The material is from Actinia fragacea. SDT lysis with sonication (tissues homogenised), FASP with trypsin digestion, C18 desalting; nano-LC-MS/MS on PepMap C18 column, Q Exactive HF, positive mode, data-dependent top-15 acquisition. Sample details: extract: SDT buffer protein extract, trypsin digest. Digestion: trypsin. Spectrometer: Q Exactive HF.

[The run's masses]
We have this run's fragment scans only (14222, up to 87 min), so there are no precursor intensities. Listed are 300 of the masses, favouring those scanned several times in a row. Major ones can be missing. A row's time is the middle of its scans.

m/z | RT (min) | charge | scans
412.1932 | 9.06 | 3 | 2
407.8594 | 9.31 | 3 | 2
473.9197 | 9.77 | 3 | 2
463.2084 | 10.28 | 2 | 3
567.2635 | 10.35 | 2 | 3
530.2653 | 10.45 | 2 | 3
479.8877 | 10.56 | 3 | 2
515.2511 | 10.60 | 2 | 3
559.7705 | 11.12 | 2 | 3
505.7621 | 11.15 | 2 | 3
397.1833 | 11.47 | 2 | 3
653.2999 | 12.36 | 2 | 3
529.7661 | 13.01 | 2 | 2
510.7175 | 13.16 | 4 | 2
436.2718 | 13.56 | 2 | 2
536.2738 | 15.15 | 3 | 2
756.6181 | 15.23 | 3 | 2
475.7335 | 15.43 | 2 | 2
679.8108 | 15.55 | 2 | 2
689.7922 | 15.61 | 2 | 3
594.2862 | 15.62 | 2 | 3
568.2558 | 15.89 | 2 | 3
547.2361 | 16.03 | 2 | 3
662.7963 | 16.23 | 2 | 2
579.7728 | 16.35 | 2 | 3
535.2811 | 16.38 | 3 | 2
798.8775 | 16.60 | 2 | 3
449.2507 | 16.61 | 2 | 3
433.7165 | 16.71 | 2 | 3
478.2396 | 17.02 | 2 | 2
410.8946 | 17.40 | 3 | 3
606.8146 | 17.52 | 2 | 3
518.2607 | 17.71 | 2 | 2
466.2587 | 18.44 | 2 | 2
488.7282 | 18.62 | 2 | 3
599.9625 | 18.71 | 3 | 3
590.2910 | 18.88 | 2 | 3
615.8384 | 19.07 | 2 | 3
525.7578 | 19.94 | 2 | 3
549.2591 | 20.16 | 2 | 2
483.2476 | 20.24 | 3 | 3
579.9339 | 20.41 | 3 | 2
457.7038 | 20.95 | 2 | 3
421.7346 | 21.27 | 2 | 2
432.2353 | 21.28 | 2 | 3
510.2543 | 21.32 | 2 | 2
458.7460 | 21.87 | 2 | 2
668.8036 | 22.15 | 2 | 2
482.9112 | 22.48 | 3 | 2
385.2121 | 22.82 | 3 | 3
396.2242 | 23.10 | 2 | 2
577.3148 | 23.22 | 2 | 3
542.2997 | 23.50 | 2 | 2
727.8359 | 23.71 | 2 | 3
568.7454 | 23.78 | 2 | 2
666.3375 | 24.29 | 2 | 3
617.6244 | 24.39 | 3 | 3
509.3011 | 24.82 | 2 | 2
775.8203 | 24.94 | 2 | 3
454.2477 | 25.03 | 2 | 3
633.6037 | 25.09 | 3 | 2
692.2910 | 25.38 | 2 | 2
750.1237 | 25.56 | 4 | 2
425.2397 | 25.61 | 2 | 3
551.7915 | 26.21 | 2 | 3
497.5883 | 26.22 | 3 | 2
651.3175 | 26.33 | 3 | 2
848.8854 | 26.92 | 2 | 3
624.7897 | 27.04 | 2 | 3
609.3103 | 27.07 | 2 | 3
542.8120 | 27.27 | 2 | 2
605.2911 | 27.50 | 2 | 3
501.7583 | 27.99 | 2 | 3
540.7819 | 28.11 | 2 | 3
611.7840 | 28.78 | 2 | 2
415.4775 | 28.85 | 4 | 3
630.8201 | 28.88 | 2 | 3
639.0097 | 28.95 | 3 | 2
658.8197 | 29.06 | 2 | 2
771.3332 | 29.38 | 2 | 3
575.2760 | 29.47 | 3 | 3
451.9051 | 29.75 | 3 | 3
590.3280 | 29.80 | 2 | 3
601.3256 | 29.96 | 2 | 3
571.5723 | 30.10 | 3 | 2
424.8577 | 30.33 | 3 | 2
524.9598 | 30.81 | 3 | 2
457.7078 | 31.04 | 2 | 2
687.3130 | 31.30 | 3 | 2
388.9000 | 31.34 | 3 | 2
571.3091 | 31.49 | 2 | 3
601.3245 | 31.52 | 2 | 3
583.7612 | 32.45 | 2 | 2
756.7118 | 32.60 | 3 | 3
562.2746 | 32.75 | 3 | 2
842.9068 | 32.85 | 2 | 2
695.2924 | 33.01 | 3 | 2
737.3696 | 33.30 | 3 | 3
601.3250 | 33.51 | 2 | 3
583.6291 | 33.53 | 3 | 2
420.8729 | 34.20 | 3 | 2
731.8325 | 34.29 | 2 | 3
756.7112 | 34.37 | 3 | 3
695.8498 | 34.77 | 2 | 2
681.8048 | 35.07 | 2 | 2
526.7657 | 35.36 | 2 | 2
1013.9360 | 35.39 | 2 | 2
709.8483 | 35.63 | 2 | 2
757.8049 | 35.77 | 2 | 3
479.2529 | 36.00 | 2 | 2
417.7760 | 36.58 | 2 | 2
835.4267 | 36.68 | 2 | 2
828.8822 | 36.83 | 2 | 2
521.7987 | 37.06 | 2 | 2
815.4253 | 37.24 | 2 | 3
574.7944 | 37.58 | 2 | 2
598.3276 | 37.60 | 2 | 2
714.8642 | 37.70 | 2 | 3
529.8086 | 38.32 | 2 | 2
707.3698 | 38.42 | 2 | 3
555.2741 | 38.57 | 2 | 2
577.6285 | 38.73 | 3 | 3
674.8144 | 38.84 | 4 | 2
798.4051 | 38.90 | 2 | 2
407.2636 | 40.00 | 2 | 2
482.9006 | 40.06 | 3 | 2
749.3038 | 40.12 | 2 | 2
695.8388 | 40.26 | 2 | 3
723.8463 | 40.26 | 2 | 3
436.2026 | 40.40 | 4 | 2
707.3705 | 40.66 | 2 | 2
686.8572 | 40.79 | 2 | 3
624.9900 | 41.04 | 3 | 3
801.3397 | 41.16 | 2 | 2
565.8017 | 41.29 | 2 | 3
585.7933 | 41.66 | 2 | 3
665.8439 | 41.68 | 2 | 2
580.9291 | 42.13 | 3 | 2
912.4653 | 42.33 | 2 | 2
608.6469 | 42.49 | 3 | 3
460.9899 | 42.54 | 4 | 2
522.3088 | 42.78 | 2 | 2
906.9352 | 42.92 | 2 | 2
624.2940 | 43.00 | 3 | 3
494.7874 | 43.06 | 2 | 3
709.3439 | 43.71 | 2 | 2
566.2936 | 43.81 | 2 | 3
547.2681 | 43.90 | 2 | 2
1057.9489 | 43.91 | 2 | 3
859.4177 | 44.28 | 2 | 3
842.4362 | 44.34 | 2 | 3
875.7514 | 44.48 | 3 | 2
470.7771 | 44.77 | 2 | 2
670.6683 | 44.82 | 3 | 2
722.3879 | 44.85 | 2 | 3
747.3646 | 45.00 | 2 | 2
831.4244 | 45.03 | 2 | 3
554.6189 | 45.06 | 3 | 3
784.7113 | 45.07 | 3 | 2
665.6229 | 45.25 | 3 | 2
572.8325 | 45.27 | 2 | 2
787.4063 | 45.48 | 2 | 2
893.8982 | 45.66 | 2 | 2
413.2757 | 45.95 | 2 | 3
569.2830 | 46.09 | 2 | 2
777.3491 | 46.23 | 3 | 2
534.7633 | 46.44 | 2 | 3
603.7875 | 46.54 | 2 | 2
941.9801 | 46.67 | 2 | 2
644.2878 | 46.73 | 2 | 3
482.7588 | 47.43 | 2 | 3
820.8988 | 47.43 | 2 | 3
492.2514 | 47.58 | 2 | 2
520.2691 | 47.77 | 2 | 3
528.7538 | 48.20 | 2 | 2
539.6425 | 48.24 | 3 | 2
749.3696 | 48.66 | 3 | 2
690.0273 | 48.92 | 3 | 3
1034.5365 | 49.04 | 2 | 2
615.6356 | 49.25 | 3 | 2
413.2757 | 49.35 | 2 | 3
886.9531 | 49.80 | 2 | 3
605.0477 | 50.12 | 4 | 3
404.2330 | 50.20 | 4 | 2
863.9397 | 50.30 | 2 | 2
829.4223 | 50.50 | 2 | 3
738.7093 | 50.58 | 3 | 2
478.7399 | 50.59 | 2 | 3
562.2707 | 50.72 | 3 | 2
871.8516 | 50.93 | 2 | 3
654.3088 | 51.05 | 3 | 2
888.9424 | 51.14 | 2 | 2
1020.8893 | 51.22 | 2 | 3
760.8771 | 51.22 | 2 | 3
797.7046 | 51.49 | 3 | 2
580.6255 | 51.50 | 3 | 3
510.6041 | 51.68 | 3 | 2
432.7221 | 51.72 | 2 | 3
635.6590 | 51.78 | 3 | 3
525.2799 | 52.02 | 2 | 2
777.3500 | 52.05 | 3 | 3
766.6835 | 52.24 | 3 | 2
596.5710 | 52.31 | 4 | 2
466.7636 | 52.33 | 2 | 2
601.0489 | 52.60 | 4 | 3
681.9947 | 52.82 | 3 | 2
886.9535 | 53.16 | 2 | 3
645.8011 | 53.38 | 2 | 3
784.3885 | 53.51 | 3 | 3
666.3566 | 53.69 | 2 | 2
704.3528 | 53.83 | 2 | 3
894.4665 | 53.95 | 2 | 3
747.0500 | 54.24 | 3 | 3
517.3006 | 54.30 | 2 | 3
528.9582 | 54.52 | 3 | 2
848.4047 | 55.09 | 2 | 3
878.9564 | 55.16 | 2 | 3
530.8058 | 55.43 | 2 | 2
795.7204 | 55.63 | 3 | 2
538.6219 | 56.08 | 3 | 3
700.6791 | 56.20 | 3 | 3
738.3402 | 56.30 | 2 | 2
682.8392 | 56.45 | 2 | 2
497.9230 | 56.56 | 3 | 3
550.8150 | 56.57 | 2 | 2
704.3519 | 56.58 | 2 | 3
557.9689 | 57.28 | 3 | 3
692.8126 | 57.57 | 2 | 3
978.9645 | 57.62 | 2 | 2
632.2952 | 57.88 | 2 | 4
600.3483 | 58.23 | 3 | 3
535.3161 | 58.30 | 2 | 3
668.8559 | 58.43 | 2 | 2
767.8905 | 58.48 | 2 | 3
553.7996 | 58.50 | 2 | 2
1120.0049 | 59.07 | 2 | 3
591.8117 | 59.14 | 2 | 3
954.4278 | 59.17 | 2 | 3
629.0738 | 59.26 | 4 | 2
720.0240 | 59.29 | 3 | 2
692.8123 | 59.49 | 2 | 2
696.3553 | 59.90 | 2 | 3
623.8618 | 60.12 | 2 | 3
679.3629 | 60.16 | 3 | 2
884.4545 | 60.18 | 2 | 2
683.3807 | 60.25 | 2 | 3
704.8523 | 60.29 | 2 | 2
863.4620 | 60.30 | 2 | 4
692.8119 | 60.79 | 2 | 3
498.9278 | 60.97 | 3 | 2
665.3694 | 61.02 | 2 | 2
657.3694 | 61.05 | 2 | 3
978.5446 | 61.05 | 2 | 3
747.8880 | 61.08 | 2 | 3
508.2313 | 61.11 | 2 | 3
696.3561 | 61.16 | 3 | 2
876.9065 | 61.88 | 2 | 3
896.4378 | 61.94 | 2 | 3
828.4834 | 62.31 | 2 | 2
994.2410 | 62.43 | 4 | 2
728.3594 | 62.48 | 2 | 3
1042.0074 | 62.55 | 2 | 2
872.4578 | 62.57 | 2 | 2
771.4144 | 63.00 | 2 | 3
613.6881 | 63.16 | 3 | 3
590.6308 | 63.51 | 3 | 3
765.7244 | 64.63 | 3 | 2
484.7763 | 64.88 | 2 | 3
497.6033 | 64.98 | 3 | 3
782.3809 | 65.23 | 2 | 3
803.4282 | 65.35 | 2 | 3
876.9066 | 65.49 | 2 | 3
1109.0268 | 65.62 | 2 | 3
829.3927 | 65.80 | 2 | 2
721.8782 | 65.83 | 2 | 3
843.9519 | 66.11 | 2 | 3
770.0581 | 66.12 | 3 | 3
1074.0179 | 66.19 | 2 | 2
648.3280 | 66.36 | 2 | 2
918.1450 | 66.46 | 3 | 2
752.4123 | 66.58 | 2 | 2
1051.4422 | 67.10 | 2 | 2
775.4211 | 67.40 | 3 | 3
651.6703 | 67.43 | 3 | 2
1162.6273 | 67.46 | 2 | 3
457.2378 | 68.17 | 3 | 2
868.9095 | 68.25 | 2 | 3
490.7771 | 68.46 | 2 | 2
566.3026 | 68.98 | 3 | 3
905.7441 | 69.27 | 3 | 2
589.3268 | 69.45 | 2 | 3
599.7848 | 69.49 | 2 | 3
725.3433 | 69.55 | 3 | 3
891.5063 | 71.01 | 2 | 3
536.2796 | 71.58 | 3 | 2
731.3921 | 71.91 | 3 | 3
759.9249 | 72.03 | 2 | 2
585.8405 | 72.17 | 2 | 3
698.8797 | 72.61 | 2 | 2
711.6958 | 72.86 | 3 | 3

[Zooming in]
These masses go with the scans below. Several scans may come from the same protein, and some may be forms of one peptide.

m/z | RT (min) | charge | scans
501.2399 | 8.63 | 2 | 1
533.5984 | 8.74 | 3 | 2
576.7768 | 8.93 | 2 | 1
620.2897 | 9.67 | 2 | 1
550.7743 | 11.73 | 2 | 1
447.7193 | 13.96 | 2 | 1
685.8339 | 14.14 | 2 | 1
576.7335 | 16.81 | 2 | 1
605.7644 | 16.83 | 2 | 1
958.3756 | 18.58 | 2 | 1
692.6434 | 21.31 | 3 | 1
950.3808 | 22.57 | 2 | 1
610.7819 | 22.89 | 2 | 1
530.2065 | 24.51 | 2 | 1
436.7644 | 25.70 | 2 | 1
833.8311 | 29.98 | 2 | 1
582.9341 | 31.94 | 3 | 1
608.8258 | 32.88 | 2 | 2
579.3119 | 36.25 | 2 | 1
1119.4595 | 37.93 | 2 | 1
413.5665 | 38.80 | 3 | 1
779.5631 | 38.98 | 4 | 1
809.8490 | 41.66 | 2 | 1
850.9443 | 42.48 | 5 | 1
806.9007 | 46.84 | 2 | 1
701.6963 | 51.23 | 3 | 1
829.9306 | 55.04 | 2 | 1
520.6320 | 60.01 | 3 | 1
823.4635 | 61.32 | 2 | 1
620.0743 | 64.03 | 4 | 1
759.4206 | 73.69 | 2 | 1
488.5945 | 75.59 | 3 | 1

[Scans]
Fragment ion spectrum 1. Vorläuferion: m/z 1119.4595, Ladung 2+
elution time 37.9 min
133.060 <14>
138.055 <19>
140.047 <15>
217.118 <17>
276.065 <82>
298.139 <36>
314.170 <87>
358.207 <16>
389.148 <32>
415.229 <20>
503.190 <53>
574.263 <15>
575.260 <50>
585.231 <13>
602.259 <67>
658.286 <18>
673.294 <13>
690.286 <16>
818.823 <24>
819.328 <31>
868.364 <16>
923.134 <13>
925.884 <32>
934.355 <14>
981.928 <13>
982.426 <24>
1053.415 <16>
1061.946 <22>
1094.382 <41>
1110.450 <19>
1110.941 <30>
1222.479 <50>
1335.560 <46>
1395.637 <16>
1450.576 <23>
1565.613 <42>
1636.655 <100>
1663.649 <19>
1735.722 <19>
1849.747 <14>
Possible peptides:
1. DC(+57.02)INVADN(+0.98)IKC(+57.02)DEDC(+57.02)GPNK - very high, 99%
Ions assigned: 276.07 b2, 358.21 y3, 389.15 b3, 415.23 y4, 503.19 b4, 574.26 a5, 575.26 y5, 585.23 b5-NH3, 602.26 b5, 673.29 b6, 690.29 y6, 818.82 y14 2+, 819.33 y7, 868.36 y15 2+, 934.36 y8, 981.93 y17 2+, 982.43 y17 2+ isotope, 1061.95 y18 2+, 1094.38 y9, 1110.45 p-H2O 2+, 1110.94 p-NH3 2+, 1222.48 y10, 1335.56 y11, 1450.58 y12, 1565.61 y13, 1636.66 y14, 1663.65 b14, 1735.72 y15, 1849.75 y16

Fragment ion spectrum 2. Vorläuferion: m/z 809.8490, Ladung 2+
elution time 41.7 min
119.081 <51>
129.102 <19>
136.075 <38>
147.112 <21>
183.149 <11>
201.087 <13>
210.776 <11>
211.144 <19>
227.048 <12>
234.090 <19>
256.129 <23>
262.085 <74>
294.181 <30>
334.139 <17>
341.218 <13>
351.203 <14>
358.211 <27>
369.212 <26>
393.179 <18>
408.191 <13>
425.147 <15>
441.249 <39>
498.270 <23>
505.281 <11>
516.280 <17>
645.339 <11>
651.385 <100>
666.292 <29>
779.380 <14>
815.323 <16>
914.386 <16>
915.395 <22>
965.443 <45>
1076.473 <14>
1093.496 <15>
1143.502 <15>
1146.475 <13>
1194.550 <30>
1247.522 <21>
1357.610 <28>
Possible peptides:
1. TC(+57.02)YTQGEIC(+57.02)IMDK - very high, 99%
Ions assigned: 129.10 y1-H2O, 136.08 imm(Y), 147.11 y1, 234.09 a2, 262.09 b2, 393.18 y3, 425.15 b3, 666.29 y5, 779.38 y6, 965.44 y8, 1076.47 y9-NH3, 1093.50 y9, 1194.55 y10, 1357.61 y11

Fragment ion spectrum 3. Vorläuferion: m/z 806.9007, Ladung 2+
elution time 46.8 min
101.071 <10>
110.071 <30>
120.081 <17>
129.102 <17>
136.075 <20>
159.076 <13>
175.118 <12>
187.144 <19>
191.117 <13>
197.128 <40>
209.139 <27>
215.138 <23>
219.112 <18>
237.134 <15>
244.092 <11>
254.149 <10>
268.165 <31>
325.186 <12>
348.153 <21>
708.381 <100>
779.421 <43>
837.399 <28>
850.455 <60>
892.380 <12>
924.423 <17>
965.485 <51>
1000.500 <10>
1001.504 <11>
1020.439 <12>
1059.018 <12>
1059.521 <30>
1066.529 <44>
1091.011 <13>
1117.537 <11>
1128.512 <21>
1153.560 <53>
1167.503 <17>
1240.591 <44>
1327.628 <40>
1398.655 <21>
Possible peptides:
1. ITASSSTDAAPAFFAR - very high, 99%
Ions assigned: 120.08 imm(F), 159.08 int(AS), 175.12 y1, 187.14 a2, 191.12 int(AF-CO), 197.13 b2-H2O, 215.14 b2, 219.11 int(AF), 268.17 b3-H2O, 708.38 y6, 779.42 y7, 850.46 y8, 965.49 y9, 1066.53 y10, 1153.56 y11, 1240.59 y12, 1327.63 y13, 1398.66 y14

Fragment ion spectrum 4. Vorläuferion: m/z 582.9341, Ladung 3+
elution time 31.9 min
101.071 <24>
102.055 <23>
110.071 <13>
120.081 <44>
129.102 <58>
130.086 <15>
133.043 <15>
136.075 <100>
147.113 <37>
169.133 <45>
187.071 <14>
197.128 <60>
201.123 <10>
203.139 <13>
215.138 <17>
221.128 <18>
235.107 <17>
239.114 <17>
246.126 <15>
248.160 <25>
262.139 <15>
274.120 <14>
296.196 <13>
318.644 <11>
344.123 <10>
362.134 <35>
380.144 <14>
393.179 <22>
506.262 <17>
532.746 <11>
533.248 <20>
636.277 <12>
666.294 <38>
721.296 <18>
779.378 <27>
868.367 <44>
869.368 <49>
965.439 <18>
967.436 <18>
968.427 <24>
Against scan 2, the neutral mass is about 128.10 Da heavier. Recurring here: that scan's y1, y3, y5, y6 and y8.
Possible peptides:
1. KTC(+57.02)YTQGEIC(+57.02)IMDK - very high, 99%
Ions assigned: 101.07 imm(Q), 102.06 imm(E), 129.10 y1-H2O, 130.09 y1-NH3, 133.04 imm(C(cam)), 136.08 imm(Y), 147.11 y1, 262.14 y2, 318.64 b5-H2O 2+, 393.18 y3, 506.26 y4, 636.28 b5-H2O, 666.29 y5, 779.38 y6, 965.44 y8

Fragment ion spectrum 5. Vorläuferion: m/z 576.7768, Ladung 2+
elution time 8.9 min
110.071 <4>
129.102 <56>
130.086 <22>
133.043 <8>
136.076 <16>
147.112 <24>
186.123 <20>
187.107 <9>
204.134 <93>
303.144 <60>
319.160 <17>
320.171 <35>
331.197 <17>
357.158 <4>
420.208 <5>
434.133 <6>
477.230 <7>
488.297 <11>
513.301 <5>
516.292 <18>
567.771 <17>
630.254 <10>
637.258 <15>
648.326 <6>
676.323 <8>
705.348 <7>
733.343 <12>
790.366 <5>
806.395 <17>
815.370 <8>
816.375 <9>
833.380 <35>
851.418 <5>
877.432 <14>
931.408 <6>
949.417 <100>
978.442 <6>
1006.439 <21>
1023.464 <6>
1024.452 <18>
Possible peptides:
1. YRPVC(+57.02)GTDGK - very high, 99%
Ions assigned: 129.10 y1-H2O, 130.09 y1-NH3, 133.04 imm(C(cam)), 136.08 imm(Y), 147.11 y1, 186.12 y2-H2O, 187.11 y2-NH3, 204.13 y2, 303.14 b2-NH3, 319.16 y3, 320.17 b2, 357.16 int(PVC(+57.02)), 420.21 y4, 434.13 int(C(+57.02)GTD), 477.23 y5, 488.30 a4, 516.29 b4, 567.77 p-H2O 2+, 630.25 int(PVC(+57.02)GTD), 637.26 y6, 648.33 a5, 676.32 b5, 705.35 a6, 733.34 b6, 815.37 y8-H2O, 816.38 b7-H2O, 833.38 y8, 931.41 b8-H2O, 949.42 b8, 978.44 a9, 1006.44 b9

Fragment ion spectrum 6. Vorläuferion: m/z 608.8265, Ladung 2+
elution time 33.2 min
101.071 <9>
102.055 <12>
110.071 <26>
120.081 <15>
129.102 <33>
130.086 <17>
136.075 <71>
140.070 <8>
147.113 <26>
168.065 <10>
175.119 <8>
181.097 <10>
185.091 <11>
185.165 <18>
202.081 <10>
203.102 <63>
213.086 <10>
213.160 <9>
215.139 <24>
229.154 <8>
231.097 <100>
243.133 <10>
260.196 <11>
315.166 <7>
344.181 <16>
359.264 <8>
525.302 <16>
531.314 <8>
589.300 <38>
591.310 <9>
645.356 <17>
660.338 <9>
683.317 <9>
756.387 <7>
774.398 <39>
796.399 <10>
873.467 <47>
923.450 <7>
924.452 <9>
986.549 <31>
Possible peptides:
1. TEIVENGDVIK - very high, 99%
Ions assigned: 102.06 imm(E), 129.10 y1-H2O, 130.09 y1-NH3, 147.11 y1, 185.17 int(IV-CO), 203.10 a2, 213.09 b2-H2O, 213.16 int(IV), 215.14 int(EI-CO), 231.10 b2, 243.13 int(EI), 260.20 y2, 344.18 b3, 359.26 y3, 531.31 y5, 645.36 y6, 756.39 y7-H2O, 774.40 y7, 873.47 y8, 986.55 y9

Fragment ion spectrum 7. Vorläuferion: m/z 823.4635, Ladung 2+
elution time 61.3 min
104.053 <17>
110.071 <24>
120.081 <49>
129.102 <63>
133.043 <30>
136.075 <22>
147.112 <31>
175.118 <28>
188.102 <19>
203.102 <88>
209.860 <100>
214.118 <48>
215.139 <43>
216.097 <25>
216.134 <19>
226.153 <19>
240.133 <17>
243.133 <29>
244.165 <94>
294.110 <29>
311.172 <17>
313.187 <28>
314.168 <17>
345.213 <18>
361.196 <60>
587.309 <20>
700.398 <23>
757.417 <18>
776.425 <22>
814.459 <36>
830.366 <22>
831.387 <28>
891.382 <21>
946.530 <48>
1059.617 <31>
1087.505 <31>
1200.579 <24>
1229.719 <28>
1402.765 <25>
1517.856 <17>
Possible peptides:
1. KSNSGLLGLVGQFTPK - very high, 99%
Ions assigned: 120.08 imm(F), 129.10 y1-H2O, 147.11 y1, 216.13 b2, 226.15 y2-H2O, 244.17 y2, 345.21 y3, 587.31 b6, 700.40 b7, 757.42 b8, 776.43 y7, 814.46 p-H2O 2+, 946.53 y9, 1059.62 y10, 1229.72 y12, 1402.77 b14

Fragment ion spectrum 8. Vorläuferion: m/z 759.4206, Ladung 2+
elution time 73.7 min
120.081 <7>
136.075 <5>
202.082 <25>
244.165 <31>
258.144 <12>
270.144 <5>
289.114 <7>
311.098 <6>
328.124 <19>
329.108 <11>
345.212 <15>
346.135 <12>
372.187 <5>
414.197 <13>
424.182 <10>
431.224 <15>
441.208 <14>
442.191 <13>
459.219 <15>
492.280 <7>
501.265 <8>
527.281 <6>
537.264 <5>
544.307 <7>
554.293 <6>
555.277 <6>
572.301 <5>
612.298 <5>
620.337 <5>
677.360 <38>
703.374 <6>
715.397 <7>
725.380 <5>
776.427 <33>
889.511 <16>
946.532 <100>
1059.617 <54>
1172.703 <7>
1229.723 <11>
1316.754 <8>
Against scan 7, this peptide measures about 128.09 Da lighter. Recurring here: that scan's y2, y3, y7, y9, y10 and y12. Moved by the same mass: that scan's b6 to 459.22 (b5 here), b7 to 572.30 (b6 here).
Possible peptides:
1. SNSGLLGLVGQFTPK - very high, 98%
Ions assigned: 120.08 imm(F), 202.08 b2, 244.17 y2, 258.14 int(SGL), 289.11 b3, 328.12 b4-H2O, 329.11 b4-NH3, 345.21 y3, 346.14 b4, 372.19 int(NSGL), 431.22 a5, 441.21 b5-H2O, 442.19 b5-NH3, 459.22 b5, 492.28 y4, 544.31 a6, 554.29 b6-H2O, 555.28 b6-NH3, 572.30 b6, 612.30 b7-NH3, 620.34 y5, 677.36 y6, 725.38 b8-NH3, 776.43 y7, 889.51 y8, 946.53 y9, 1059.62 y10, 1172.70 y11, 1229.72 y12, 1316.75 y13

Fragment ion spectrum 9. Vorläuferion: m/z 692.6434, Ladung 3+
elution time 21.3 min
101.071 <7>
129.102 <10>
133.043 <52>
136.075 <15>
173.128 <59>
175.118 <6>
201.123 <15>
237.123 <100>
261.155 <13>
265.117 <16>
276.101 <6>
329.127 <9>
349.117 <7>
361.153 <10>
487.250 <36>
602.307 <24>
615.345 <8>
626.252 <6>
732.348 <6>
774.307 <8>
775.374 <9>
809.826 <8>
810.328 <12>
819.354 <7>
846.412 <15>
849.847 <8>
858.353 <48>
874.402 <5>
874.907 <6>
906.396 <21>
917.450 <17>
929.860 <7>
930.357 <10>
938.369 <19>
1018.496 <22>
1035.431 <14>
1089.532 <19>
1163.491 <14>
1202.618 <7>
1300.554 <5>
Possible peptides:
1. TYGNM(+15.99)C(+57.02)TLTTAAC(+57.02)KPENK - high, 90%
Ions assigned: 129.10 y1-H2O, 133.04 imm(C(cam)), 136.08 imm(Y), 237.12 a2, 261.16 y2, 265.12 b2, 487.25 y4, 615.35 y5, 775.37 y6, 846.41 y7, 917.45 y8, 1018.50 y9

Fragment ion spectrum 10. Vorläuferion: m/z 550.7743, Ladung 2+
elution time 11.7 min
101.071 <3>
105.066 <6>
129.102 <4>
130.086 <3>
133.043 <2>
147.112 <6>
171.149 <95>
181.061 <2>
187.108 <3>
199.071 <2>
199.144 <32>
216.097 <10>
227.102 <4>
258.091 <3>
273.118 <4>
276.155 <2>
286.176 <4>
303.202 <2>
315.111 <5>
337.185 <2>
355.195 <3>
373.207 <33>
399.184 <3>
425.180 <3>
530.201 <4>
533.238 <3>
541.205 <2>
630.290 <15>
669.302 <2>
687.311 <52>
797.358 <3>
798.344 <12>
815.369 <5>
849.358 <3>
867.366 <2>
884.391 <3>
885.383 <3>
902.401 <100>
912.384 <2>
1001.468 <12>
Possible peptides:
1. VVSQGPC(+57.02)PEK - very high, 99%
Ions assigned: 101.07 imm(Q), 129.10 y1-H2O, 130.09 y1-NH3, 133.04 imm(C(cam)), 147.11 y1, 171.15 a2, 187.11 int(VS), 199.14 b2, 216.10 int(SQ), 227.10 int(PE), 258.09 int(PC(+57.02)), 273.12 int(SQG), 276.16 y2, 286.18 b3, 315.11 int(GPC(+57.02)), 355.20 y3-H2O, 373.21 y3, 399.18 y7-H2O 2+, 533.24 y4, 630.29 y5, 669.30 y6-H2O, 687.31 y6, 797.36 y7-H2O, 798.34 y7-NH3, 815.37 y7, 884.39 y8-H2O, 902.40 y8, 1001.47 y9

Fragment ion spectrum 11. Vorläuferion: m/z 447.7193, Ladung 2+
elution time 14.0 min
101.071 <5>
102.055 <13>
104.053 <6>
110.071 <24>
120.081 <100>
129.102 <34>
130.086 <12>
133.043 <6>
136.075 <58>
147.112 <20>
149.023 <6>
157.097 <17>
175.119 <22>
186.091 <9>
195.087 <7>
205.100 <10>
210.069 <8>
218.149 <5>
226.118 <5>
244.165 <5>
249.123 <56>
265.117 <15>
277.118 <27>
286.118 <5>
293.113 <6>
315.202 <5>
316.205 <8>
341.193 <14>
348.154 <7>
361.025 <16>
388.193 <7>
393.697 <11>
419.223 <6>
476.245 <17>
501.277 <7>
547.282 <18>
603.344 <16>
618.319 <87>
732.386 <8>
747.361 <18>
Possible peptides: none found

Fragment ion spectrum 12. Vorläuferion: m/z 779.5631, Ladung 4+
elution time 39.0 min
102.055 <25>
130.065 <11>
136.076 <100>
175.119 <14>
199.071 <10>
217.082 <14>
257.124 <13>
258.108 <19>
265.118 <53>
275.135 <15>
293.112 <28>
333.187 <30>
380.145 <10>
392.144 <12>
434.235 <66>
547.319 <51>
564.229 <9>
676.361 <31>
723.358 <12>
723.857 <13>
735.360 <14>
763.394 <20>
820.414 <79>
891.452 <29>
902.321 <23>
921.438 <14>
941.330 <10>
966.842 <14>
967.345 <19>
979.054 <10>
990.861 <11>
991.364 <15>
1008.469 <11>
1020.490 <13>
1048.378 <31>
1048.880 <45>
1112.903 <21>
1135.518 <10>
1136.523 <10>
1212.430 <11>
Possible peptides:
1. YESMQC(+57.02)HGSTGHC(+57.02)WC(+57.02)VDEAGSELTGTR - very high, 99%
Ions assigned: 102.06 imm(E), 136.08 imm(Y), 175.12 y1, 199.07 int(ES-H2O), 217.08 int(ES), 258.11 int(EAG), 265.12 a2, 293.11 b2, 333.19 y3, 380.15 b3, 434.24 y4, 547.32 y5, 676.36 y6, 763.39 y7, 820.41 y8, 891.45 y9, 941.33 b15 2+, 990.86 b16 2+, 991.36 b16 2+ isotope, 1020.49 y10, 1048.38 b17 2+, 1048.88 b17 2+ isotope, 1112.90 b18 2+, 1135.52 y11, 1136.52 y11 isotope

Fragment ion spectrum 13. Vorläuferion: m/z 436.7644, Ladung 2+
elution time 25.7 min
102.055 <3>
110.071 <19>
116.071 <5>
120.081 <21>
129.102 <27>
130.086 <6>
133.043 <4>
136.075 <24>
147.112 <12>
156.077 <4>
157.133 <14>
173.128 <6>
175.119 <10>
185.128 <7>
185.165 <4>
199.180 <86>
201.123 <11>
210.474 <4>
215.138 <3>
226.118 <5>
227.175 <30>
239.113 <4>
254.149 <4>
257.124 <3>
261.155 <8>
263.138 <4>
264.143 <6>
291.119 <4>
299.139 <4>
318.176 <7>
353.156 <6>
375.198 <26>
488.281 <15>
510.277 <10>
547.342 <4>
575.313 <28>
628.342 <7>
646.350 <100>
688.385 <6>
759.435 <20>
Possible peptides:
1. LLASLGGNK - very high, 99%
Ions assigned: 129.10 y1-H2O, 130.09 y1-NH3, 147.11 y1, 157.13 int(LA-CO), 173.13 int(SL-CO), 185.13 int(LA), 199.18 a2, 201.12 int(SL), 227.18 b2, 261.16 y2, 318.18 y3, 375.20 y4, 488.28 y5, 575.31 y6, 628.34 y7-H2O, 646.35 y7, 759.44 y8

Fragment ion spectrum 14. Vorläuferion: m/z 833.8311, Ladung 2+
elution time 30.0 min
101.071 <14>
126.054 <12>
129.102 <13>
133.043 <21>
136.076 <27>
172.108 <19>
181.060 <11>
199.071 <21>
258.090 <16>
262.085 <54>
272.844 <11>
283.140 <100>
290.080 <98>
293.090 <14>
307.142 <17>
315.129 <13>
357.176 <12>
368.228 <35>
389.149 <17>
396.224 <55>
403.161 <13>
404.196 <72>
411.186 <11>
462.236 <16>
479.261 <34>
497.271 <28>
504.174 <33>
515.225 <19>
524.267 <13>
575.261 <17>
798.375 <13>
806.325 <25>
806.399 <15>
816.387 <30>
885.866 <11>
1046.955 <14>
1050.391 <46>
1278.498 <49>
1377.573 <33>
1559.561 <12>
Possible peptides:
1. C(+57.02)EVDIDEC(+57.02)AGNPC(+57.02)K - very high, 99%
Ions assigned: 129.10 y1-H2O, 133.04 a1, 258.09 int(PC(+57.02)), 262.09 a2, 290.08 b2, 307.14 y2, 389.15 b3, 404.20 y3, 504.17 b4, 575.26 y5, 806.33 y7, 1050.39 y9, 1278.50 y11, 1377.57 y12

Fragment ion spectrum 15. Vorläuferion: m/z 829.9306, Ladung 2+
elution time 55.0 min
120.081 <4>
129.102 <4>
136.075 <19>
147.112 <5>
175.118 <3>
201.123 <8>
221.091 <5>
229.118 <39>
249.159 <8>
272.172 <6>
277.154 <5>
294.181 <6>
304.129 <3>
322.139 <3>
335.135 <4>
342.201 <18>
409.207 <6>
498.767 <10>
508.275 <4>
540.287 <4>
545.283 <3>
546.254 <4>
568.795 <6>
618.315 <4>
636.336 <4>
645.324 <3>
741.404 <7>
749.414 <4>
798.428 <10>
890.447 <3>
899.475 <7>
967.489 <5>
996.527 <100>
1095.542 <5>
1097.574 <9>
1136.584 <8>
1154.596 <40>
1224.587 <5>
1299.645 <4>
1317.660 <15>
Possible peptides:
1. VELYGTPTGPVC(+57.02)LPR - very high, 99%
Ions assigned: 136.08 imm(Y), 175.12 y1, 201.12 a2, 221.09 int(YG), 229.12 b2, 249.16 int(LY-CO), 272.17 y2, 277.15 int(LY), 304.13 int(YGT-H2O), 322.14 int(YGT), 342.20 b3, 498.77 y9 2+, 540.29 y10-H2O 2+, 545.28 y4, 568.80 y11-H2O 2+, 645.32 b6-H2O, 741.40 y6, 798.43 y7, 899.48 y8, 996.53 y9, 1097.57 y10, 1136.58 y11-H2O, 1154.60 y11, 1299.65 y12-H2O, 1317.66 y12

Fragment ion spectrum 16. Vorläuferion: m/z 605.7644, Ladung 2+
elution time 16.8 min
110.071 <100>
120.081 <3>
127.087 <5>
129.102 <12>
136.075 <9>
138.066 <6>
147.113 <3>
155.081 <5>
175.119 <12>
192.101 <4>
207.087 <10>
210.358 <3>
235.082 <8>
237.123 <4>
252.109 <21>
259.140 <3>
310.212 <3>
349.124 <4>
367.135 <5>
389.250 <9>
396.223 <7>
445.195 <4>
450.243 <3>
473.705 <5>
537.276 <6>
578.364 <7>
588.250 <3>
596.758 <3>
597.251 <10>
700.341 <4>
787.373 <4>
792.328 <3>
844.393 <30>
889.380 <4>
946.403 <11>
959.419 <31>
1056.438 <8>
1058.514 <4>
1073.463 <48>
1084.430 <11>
Possible peptides:
1. YTGPNC(+57.02)EVDR - high, 90%
Ions assigned: 136.08 imm(Y), 175.12 y1, 237.12 a2, 445.20 y7 2+, 473.71 y8 2+, 596.76 p-H2O 2+, 597.25 p-NH3 2+, 792.33 y6, 889.38 y7, 946.40 y8

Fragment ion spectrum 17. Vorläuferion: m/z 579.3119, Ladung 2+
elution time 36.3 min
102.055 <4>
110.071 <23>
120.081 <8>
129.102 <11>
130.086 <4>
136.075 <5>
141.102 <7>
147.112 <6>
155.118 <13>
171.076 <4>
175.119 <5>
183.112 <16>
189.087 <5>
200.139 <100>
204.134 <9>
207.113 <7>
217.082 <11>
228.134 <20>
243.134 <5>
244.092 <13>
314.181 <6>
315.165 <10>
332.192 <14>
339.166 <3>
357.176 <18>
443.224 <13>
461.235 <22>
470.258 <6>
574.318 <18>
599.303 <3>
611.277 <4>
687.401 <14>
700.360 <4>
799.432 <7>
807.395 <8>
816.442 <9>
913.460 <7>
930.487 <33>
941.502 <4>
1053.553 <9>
Possible peptides:
1. NINELIEQGK - very high, 99%
Ions assigned: 102.06 imm(E), 129.10 y1-H2O, 130.09 y1-NH3, 147.11 y1, 200.14 a2, 204.13 y2, 228.13 b2, 243.13 int(EL), 244.09 int(NE), 314.18 a3, 315.17 y3-NH3, 332.19 y3, 339.17 int(INE-H2O), 357.18 int(INE), 443.22 y4-H2O, 461.24 y4, 470.26 int(INEL), 574.32 y5, 687.40 y6, 816.44 y7, 913.46 y8-NH3, 930.49 y8

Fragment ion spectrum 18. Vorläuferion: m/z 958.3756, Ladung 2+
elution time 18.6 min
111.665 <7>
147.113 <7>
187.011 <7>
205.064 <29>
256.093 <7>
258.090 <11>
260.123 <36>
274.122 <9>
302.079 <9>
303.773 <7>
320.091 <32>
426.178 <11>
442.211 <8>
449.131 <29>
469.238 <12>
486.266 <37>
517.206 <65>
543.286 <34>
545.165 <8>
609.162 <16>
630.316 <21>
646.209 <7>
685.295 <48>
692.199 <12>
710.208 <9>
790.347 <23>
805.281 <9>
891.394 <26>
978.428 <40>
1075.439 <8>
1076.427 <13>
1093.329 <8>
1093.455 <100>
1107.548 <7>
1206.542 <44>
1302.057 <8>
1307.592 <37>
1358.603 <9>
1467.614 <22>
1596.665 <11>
Possible peptides:
1. M(+15.99)GDEC(+57.02)TIDSTC(+57.02)SGPNQK - very high, 99%
Ions assigned: 147.11 y1, 205.06 b2, 256.09 b3-CH4SO, 302.08 b3-H2O, 320.09 b3, 449.13 b4, 469.24 y4-NH3, 486.27 y4, 543.29 y5, 545.17 b5-CH4SO, 609.16 b5, 630.32 y6, 646.21 b6-CH4SO, 692.20 b6-H2O, 710.21 b6, 790.35 y7, 805.28 b7-H2O, 891.39 y8, 978.43 y9, 1075.44 y10-H2O, 1076.43 y10-NH3, 1093.46 y10, 1206.54 y11, 1307.59 y12, 1467.61 y13, 1596.67 y14

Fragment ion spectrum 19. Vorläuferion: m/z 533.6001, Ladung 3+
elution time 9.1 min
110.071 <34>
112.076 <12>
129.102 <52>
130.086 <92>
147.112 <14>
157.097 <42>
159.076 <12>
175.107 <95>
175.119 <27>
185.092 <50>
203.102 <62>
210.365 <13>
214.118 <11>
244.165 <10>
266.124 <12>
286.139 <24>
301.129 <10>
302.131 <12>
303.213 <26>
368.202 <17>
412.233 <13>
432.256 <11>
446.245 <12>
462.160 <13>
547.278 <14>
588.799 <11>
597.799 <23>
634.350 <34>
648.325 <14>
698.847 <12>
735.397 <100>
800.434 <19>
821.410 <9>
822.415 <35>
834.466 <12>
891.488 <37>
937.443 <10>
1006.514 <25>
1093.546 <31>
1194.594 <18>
Possible peptides:
1. TTTTTSDGVTTTEKR - very high, 99%
Ions assigned: 129.10 int(GV-CO), 157.10 int(GV), 175.11 a2, 175.12 y1, 185.09 b2-H2O, 203.10 b2, 286.14 b3-H2O, 303.21 y2, 368.20 y6 2+, 432.26 y3, 446.25 y8 2+, 547.28 y10 2+, 588.80 y11-H2O 2+, 597.80 y11 2+, 634.35 y5, 648.33 y12 2+, 698.85 y13 2+, 735.40 y6, 834.47 y7, 891.49 y8, 1006.51 y9, 1093.55 y10, 1194.59 y11

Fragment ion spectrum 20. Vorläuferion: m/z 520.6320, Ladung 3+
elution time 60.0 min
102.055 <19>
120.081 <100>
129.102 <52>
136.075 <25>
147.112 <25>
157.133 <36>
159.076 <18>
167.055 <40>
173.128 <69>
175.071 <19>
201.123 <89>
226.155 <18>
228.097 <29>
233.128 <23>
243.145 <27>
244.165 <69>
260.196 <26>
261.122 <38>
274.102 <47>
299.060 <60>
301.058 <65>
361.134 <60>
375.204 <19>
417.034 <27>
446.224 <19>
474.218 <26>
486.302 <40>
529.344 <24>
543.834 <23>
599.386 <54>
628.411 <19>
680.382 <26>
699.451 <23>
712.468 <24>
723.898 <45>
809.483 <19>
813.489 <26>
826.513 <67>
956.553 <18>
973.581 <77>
Possible peptides:
1. ISSADLFNLINKPK - very high, 99%
Ions assigned: 120.08 imm(F), 129.10 y1-H2O, 147.11 y1, 159.08 int(SA), 173.13 a2, 175.07 int(SS), 201.12 b2, 226.16 y2-H2O, 243.15 int(NK), 244.17 y2, 274.10 int(SAD), 361.13 int(SSAD), 375.20 int(LFN), 446.22 a5, 474.22 b5, 486.30 y4, 543.83 y9 2+, 599.39 y5, 680.38 y12 2+, 712.47 y6, 723.90 y13 2+, 809.48 y7-NH3, 826.51 y7, 956.55 y8-NH3, 973.58 y8

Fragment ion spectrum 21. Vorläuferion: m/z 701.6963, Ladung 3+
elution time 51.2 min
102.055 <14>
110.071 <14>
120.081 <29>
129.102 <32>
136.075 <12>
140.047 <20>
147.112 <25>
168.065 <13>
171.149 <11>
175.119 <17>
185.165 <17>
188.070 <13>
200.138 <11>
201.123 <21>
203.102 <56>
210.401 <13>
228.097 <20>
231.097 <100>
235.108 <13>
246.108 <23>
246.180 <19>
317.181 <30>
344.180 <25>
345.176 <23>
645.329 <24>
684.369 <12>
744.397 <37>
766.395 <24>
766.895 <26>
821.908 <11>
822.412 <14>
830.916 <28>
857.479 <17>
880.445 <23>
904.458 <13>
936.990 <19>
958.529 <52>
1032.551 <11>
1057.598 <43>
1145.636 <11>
Against scan 6, the neutral mass is about 886.43 Da heavier. The peaks in common include that scan's b2, b3 and y1.
Possible peptides:
1. TEIVEN(+0.98)GDVIKSEEDVVVK - high, 95%
Ions assigned: 102.06 imm(E), 129.10 y1-H2O, 147.11 y1, 203.10 a2, 231.10 b2, 246.18 y2, 344.18 b3, 345.18 int(KSE), 766.40 y14 2+, 766.90 y14 2+ isotope, 821.91 y15-H2O 2+, 822.41 y15-H2O 2+ isotope, 830.92 y15 2+, 880.45 y16 2+, 904.46 y8, 936.99 y17 2+, 1032.55 y9, 1145.64 y10

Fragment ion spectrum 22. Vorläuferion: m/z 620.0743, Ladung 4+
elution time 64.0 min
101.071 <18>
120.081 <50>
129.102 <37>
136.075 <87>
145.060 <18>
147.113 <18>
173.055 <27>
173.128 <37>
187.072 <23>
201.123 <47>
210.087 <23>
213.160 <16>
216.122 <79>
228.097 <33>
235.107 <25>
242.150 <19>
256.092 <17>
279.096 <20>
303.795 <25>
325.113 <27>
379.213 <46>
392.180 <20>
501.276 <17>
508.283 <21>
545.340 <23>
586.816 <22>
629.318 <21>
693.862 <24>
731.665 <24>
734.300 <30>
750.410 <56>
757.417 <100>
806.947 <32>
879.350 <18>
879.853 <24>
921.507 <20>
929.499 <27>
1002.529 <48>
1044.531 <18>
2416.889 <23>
Possible peptides:
1. DGTSLYDILLVDKDATPDEIRK - very high, 99%
Ions assigned: 129.10 y1-H2O, 136.08 imm(Y), 145.06 a2, 147.11 y1, 173.06 b2, 173.13 int(SL-CO), 187.07 int(DA), 201.12 int(SL), 213.16 int(LV), 256.09 b3-H2O, 279.10 int(YD), 379.21 y6 2+, 392.18 int(LYD), 545.34 y4, 586.82 y10 2+, 693.86 y12 2+, 734.30 b7-H2O, 750.41 y13 2+, 757.42 y6, 806.95 y14 2+, 929.50 y8, 1002.53 y17 2+, 1044.53 y9

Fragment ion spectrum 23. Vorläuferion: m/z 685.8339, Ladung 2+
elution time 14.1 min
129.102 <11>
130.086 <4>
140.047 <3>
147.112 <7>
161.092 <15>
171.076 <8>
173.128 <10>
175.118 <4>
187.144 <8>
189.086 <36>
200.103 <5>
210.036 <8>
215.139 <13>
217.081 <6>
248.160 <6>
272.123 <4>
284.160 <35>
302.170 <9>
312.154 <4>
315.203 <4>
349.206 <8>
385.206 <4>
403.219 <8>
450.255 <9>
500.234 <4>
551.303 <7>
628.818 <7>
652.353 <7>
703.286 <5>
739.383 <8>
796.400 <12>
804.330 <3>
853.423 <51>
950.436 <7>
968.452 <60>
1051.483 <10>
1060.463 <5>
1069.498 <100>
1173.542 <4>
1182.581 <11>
Possible peptides:
1. TSITDGGSTTTTTK - very high, 99%
Ions assigned: 129.10 y1-H2O, 130.09 y1-NH3, 147.11 y1, 161.09 a2, 171.08 b2-H2O, 187.14 int(IT-CO), 189.09 b2, 215.14 int(IT), 217.08 int(TD), 248.16 y2, 284.16 b3-H2O, 302.17 b3, 349.21 y3, 385.21 b4-H2O, 403.22 b4, 450.26 y4, 500.23 b5-H2O, 551.30 y5, 652.35 y6, 739.38 y7, 796.40 y8, 853.42 y9, 950.44 y10-H2O, 968.45 y10, 1051.48 y11-H2O, 1069.50 y11, 1182.58 y12

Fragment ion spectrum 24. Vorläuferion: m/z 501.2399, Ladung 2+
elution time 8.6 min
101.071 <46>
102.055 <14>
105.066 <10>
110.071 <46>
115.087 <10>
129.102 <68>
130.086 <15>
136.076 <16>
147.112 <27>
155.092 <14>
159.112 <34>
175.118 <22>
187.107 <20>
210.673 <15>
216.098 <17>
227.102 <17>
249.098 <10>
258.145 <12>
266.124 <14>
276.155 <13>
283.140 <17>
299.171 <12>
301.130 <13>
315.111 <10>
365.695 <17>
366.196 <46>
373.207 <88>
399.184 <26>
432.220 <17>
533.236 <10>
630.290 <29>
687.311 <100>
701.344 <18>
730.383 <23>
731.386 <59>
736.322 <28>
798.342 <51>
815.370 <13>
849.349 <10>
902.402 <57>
Relative to scan 10, this peptide measures about 99.07 Da lighter. Recurring here: that scan's y1, y2, y3, y4, y5, y6, y7 and y8. Moved by the same mass: scan 10's b3 to 187.11 (b2 here).
Possible peptides:
1. VSQGPC(+57.02)PEK - very high, 99%
Ions assigned: 101.07 imm(Q), 102.06 imm(E), 129.10 y1-H2O, 130.09 y1-NH3, 147.11 y1, 159.11 a2, 187.11 b2, 216.10 int(SQ), 227.10 int(PE), 258.15 y2-H2O, 276.16 y2, 283.14 int(QGP), 315.11 int(GPC(+57.02)), 373.21 y3, 399.18 y7-H2O 2+, 533.24 y4, 630.29 y5, 687.31 y6, 798.34 y7-NH3, 815.37 y7, 902.40 y8

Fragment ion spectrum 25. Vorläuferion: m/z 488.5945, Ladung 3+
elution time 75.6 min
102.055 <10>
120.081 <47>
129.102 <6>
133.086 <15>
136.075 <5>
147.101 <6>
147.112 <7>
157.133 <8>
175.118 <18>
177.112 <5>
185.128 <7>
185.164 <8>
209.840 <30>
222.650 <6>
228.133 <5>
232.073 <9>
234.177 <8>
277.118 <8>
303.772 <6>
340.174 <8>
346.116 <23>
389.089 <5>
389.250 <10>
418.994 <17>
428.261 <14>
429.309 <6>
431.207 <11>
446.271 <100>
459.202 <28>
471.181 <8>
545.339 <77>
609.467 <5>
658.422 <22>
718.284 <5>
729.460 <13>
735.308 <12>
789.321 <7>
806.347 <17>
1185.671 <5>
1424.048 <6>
Possible peptides:
1. C(+57.02)ANIFEALVGTLR - very high, 99%
Ions assigned: 102.06 imm(E), 120.08 imm(F), 157.13 int(AL-CO), 175.12 y1, 185.13 int(AL), 228.13 int(NI), 232.07 b2, 277.12 int(FE), 346.12 b3, 389.25 y3, 428.26 y4-H2O, 431.21 a4, 446.27 y4, 459.20 b4, 545.34 y5, 658.42 y6, 718.28 b6-NH3, 729.46 y7, 735.31 b6, 789.32 b7-NH3, 806.35 b7

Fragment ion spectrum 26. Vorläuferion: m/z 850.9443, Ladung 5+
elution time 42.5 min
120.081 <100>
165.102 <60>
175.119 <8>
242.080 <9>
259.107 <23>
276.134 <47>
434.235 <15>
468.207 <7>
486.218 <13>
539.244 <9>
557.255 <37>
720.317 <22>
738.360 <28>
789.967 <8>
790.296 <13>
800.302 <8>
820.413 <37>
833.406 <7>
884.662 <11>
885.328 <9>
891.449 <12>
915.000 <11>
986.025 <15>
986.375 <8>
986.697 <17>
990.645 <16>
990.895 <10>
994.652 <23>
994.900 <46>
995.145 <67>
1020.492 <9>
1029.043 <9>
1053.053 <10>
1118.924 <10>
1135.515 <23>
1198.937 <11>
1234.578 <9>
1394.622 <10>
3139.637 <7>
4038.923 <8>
Relative to scan 12, the neutral mass is about 1135.46 Da heavier. Recurring here: that scan's y1, y4, y8, y9, y10 and y11.
Possible peptides:
1. FQPSC(+57.02)EDSGKYESMQC(+57.02)HGSTGHC(+57.02)WC(+57.02)VDEAGSELTGTR - high, 90%
Ions assigned: 120.08 imm(F), 175.12 y1, 259.11 b2-NH3, 276.13 b2, 434.24 y4, 820.41 y8, 891.45 y9, 1020.49 y10, 1135.52 y11, 1234.58 y12, 1394.62 y13

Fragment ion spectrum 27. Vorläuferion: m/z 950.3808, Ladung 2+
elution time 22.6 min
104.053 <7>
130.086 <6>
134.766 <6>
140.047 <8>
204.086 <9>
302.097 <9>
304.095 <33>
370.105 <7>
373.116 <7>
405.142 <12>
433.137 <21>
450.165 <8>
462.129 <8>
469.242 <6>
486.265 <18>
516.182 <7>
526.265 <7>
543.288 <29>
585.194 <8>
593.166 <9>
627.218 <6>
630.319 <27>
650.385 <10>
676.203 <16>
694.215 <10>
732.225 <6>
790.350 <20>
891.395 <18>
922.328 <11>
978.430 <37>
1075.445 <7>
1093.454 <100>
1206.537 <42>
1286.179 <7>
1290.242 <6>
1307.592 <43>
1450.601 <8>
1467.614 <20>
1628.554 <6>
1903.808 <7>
Relative to scan 18, the neutral mass is about 15.99 Da lighter. Shared peaks include scan 18's y6, y7, y8, y9, y10, y11, y12 and y13. Moved by the same mass: scan 18's b3 to 304.10, b4 to 433.14, b5 to 593.17, b6 to 694.22.
Possible peptides:
1. MGDEC(+57.02)TIDSTC(+57.02)SGPNQK - very high, 99%
Ions assigned: 104.05 imm(M), 130.09 y1-NH3, 302.10 int(GDE), 304.10 b3, 405.14 a4, 433.14 b4, 462.13 int(GDEC(+57.02)), 469.24 y4-NH3, 486.27 y4, 526.27 y5-NH3, 543.29 y5, 593.17 b5, 630.32 y6, 676.20 b6-H2O, 694.22 b6, 790.35 y7, 891.40 y8, 922.33 b8, 978.43 y9, 1075.45 y10-H2O, 1093.45 y10, 1206.54 y11, 1307.59 y12, 1450.60 y13-NH3, 1467.61 y13

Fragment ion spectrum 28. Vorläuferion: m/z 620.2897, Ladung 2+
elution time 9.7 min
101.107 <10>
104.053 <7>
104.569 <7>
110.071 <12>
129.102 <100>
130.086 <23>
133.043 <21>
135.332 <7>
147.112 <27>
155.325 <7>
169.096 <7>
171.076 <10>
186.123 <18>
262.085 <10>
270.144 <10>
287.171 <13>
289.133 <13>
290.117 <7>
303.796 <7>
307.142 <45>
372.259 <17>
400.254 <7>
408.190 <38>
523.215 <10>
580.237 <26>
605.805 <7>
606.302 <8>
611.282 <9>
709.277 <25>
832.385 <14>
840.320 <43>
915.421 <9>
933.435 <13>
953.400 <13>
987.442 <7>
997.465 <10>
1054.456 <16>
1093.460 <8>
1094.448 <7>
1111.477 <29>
Possible peptides:
1. KGTIMEGDTC(+57.02)K - very high, 99%
Ions assigned: 101.11 a1, 104.05 imm(M), 129.10 y1-H2O, 130.09 y1-NH3, 133.04 imm(C(cam)), 147.11 y1, 169.10 b2-NH3, 186.12 b2, 262.09 int(TC(+57.02)), 270.14 b3-NH3, 287.17 b3, 289.13 y2-H2O, 290.12 y2-NH3, 307.14 y2, 372.26 a4, 400.25 b4, 408.19 y3, 523.22 y4, 580.24 y5, 611.28 p-H2O 2+, 709.28 y6, 832.39 b8, 840.32 y7, 915.42 b9-H2O, 933.44 b9, 953.40 y8, 1054.46 y9, 1093.46 b10, 1094.45 y10-NH3, 1111.48 y10

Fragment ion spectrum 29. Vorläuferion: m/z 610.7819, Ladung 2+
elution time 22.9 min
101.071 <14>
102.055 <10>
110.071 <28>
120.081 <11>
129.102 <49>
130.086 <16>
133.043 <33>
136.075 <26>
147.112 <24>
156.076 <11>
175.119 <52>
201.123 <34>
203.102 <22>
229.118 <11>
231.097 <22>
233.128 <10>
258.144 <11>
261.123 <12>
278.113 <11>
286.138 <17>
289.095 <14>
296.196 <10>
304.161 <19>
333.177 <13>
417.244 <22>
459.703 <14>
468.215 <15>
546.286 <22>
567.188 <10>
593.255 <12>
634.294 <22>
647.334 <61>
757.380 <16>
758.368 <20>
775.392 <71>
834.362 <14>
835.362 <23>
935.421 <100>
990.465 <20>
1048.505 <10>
Possible peptides:
1. GDIC(+57.02)QTEIER - very high, 99%
Ions assigned: 101.07 imm(Q), 102.06 imm(E), 133.04 imm(C(cam)), 175.12 y1, 201.12 int(DI-CO), 203.10 int(TE-CO), 229.12 int(DI), 231.10 int(TE), 258.14 a3, 286.14 b3, 289.10 int(C(+57.02)Q), 304.16 y2, 417.24 y3, 459.70 y7-NH3 2+, 468.22 y7 2+, 546.29 y4, 647.33 y5, 757.38 y6-H2O, 758.37 y6-NH3, 775.39 y6, 935.42 y7, 1048.51 y8

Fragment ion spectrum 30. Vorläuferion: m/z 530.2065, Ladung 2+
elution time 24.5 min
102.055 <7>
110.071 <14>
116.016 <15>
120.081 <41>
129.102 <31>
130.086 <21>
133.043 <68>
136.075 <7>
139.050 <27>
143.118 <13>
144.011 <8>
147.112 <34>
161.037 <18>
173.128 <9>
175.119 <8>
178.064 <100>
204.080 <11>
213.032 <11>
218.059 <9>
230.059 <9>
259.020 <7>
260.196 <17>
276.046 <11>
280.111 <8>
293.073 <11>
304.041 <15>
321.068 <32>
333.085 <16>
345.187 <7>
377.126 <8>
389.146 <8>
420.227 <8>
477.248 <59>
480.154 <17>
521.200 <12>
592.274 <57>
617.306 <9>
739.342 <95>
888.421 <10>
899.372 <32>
Possible peptides:
1. C(+57.02)C(+57.02)FDGC(+57.02)IK - very high, 99%
Ions assigned: 120.08 imm(F), 129.10 y1-H2O, 130.09 y1-NH3, 133.04 a1, 147.11 y1, 218.06 int(GC(+57.02)), 260.20 y2, 293.07 a2, 321.07 b2, 333.09 int(DGC(+57.02)), 420.23 y3, 477.25 y4, 480.15 int(C(+57.02)FDG), 521.20 p-H2O 2+, 592.27 y5, 739.34 y6, 899.37 y7

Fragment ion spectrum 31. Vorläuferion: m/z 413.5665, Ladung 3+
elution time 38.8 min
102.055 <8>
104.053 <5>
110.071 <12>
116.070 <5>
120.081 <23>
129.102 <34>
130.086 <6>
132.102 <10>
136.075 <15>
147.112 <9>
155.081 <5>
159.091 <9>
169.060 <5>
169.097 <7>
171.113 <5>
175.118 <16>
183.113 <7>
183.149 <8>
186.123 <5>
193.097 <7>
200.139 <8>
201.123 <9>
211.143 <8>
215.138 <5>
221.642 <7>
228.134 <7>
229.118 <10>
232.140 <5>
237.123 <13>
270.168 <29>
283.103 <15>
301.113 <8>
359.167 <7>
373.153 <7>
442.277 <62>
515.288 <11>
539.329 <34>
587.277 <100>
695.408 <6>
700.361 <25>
Possible peptides:
1. RDSLDLPPIGR - very high, 99%
Ions assigned: 171.11 int(IG), 175.12 y1, 183.11 int(SL-H2O), 183.15 int(LP-CO), 201.12 int(SL), 211.14 int(LP), 221.64 y4 2+, 229.12 int(LD), 232.14 y2, 270.17 y5 2+, 359.17 b3, 442.28 y4, 539.33 y5, 587.28 b5, 700.36 b6

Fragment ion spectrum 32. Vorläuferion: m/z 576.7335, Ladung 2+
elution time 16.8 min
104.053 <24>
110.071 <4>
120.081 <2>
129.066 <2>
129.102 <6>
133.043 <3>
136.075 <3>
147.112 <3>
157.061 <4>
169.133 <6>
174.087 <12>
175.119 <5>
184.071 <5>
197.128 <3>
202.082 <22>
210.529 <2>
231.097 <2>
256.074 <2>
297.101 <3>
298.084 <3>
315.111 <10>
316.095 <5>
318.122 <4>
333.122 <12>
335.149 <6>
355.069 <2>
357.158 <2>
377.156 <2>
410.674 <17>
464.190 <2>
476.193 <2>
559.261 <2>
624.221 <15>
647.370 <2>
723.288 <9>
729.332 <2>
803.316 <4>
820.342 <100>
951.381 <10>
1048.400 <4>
Possible peptides:
1. NSMPVC(+57.02)EC(+57.02)R - very high, 99%
Ions assigned: 104.05 imm(M), 133.04 imm(C(cam)), 169.13 int(PV-CO), 174.09 a2, 175.12 y1, 184.07 b2-H2O, 197.13 int(PV), 202.08 b2, 315.11 b3-H2O, 316.10 b3-NH3, 318.12 y2-NH3, 333.12 b3, 335.15 y2, 357.16 int(PVC(+57.02)), 410.67 y6 2+, 464.19 y3, 476.19 y7 2+, 624.22 y4, 723.29 y5, 803.32 y6-NH3, 820.34 y6, 951.38 y7

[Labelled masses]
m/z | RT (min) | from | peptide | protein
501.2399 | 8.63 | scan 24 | VSQGPC(+57.02)PEK | Neurogenic locus notch homolog protein 1-like isoform X1 (A0A6P8IW82)
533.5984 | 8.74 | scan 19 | TTTTTSDGVTTTEKR | Microtubule-associated protein 1B-like (A0A6P8IAZ9)
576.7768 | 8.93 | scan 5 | YRPVC(+57.02)GTDGK | Neurogenic locus notch homolog protein 1-like isoform X1 (A0A6P8IW82)
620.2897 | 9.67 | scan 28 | KGTIMEGDTC(+57.02)K | Neurogenic locus notch homolog protein 1-like isoform X1 (A0A6P8IW82)
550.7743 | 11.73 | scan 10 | VVSQGPC(+57.02)PEK | Neurogenic locus notch homolog protein 1-like isoform X1 (A0A6P8IW82)
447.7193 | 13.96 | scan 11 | unassigned | -
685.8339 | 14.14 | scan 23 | TSITDGGSTTTTTK | Microtubule-associated protein 1B-like (A0A6P8IAZ9)
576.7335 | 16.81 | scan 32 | NSMPVC(+57.02)EC(+57.02)R | Neurogenic locus notch homolog protein 1-like isoform X1 (A0A6P8IW82)
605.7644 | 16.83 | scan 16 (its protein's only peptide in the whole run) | YTGPNC(+57.02)EVDR | Fibropellin-1-like isoform X1 (A0A6P8IFX1) (rests on one peptide)
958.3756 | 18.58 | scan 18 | M(+15.99)GDEC(+57.02)TIDSTC(+57.02)SGPNQK | Neurogenic locus notch homolog protein 1-like isoform X1 (A0A6P8IW82)
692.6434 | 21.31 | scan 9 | TYGNM(+15.99)C(+57.02)TLTTAAC(+57.02)KPENK | Neurogenic locus notch homolog protein 1-like isoform X1 (A0A6P8IW82)
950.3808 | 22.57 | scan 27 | MGDEC(+57.02)TIDSTC(+57.02)SGPNQK | Neurogenic locus notch homolog protein 1-like isoform X1 (A0A6P8IW82)
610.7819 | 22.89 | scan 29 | GDIC(+57.02)QTEIER | Sushi, von Willebrand factor type A, EGF and pentraxin domain-containing protein 1-like (A0A6P8IXJ0)
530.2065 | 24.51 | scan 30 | C(+57.02)C(+57.02)FDGC(+57.02)IK | Neurogenic locus notch homolog protein 1-like isoform X1 (A0A6P8IW82)
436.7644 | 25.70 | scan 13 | LLASLGGNK | Large ribosomal subunit protein P2 (A0A6P8HDX6)
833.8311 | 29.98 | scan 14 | C(+57.02)EVDIDEC(+57.02)AGNPC(+57.02)K | Sushi, von Willebrand factor type A, EGF and pentraxin domain-containing protein 1-like (A0A6P8IXJ0)
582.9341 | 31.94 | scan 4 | KTC(+57.02)YTQGEIC(+57.02)IMDK | Neurogenic locus notch homolog protein 1-like isoform X1 (A0A6P8IW82)
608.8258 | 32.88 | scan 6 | TEIVENGDVIK | Microtubule-associated protein 1B-like (A0A6P8IAZ9)
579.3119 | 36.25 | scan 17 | NINELIEQGK | Large ribosomal subunit protein P2 (A0A6P8HDX6)
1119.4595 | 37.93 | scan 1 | DC(+57.02)INVADN(+0.98)IKC(+57.02)DEDC(+57.02)GPNK | Neurogenic locus notch homolog protein 1-like isoform X1 (A0A6P8IW82)
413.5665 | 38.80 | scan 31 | RDSLDLPPIGR | Neurogenic locus notch homolog protein 1-like isoform X1 (A0A6P8IW82)
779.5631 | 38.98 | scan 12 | YESMQC(+57.02)HGSTGHC(+57.02)WC(+57.02)VDEAGSELTGTR | Neurogenic locus notch homolog protein 1-like isoform X1 (A0A6P8IW82)
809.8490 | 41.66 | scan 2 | TC(+57.02)YTQGEIC(+57.02)IMDK | Neurogenic locus notch homolog protein 1-like isoform X1 (A0A6P8IW82)
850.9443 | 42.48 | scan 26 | FQPSC(+57.02)EDSGKYESMQC(+57.02)HGSTGHC(+57.02)WC(+57.02)VDEAGSELTGTR | Neurogenic locus notch homolog protein 1-like isoform X1 (A0A6P8IW82)
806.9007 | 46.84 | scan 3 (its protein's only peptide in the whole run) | ITASSSTDAAPAFFAR | Uncharacterized protein LOC116290833 (A0A6P8HMD4) (rests on one peptide)
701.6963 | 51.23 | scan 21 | TEIVEN(+0.98)GDVIKSEEDVVVK | Microtubule-associated protein 1B-like (A0A6P8IAZ9)
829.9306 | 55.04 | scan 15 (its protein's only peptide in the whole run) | VELYGTPTGPVC(+57.02)LPR | Amine oxidase (A0A6P8JAX2) (rests on one peptide)
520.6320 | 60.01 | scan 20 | ISSADLFNLINKPK | Microtubule-associated protein 1B-like (A0A6P8IAZ9)
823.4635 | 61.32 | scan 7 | KSNSGLLGLVGQFTPK | Neurogenic locus notch homolog protein 1-like isoform X1 (A0A6P8IW82)
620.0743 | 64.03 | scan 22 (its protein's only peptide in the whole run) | DGTSLYDILLVDKDATPDEIRK | DnaJ homolog subfamily C member 5-like isoform X1 (A0A6P8I8F0) (rests on one peptide)
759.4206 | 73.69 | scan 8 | SNSGLLGLVGQFTPK | Neurogenic locus notch homolog protein 1-like isoform X1 (A0A6P8IW82)
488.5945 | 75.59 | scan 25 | C(+57.02)ANIFEALVGTLR | Costars family protein v1g158749-like (A0A6P8I5P4)

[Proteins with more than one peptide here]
- Scans 1, 2, 4, 5, 7, 8, 9, 10, 12, 18, 24, 26, 27, 28, 30, 31 and 32: 16 peptides of Neurogenic locus notch homolog protein 1-like isoform X1 (LOC116305499, A0A6P8IW82, Actinia tenebrosa). These scans cover residues 140-153, 947-962, 1031-1047, 1153-1200, 1306-1314, 1513-1523, 1677-1686, 1809-1827, 1896-1923 and 2290-2297 of its 2347 residues.
- Scans 6, 19, 20, 21 and 23: 5 peptides of Microtubule-associated protein 1B-like (LOC116297751, A0A6P8IAZ9, Actinia tenebrosa). These scans cover residues 59-73, 77-95, 483-496 and 694-707 of its 908 residues.
- Scans 13 and 17: 2 peptides of Large ribosomal subunit protein P2 (LOC116290375, A0A6P8HDX6, Actinia tenebrosa). These scans cover residues 8-16 and 50-59 of its 112 residues.
- Scans 14 and 29: 2 peptides of Sushi, von Willebrand factor type A, EGF and pentraxin domain-containing protein 1-like (LOC116305052, A0A6P8IXJ0, Actinia tenebrosa). These scans cover residues 1752-1761 and 2021-2034 of its 3059 residues.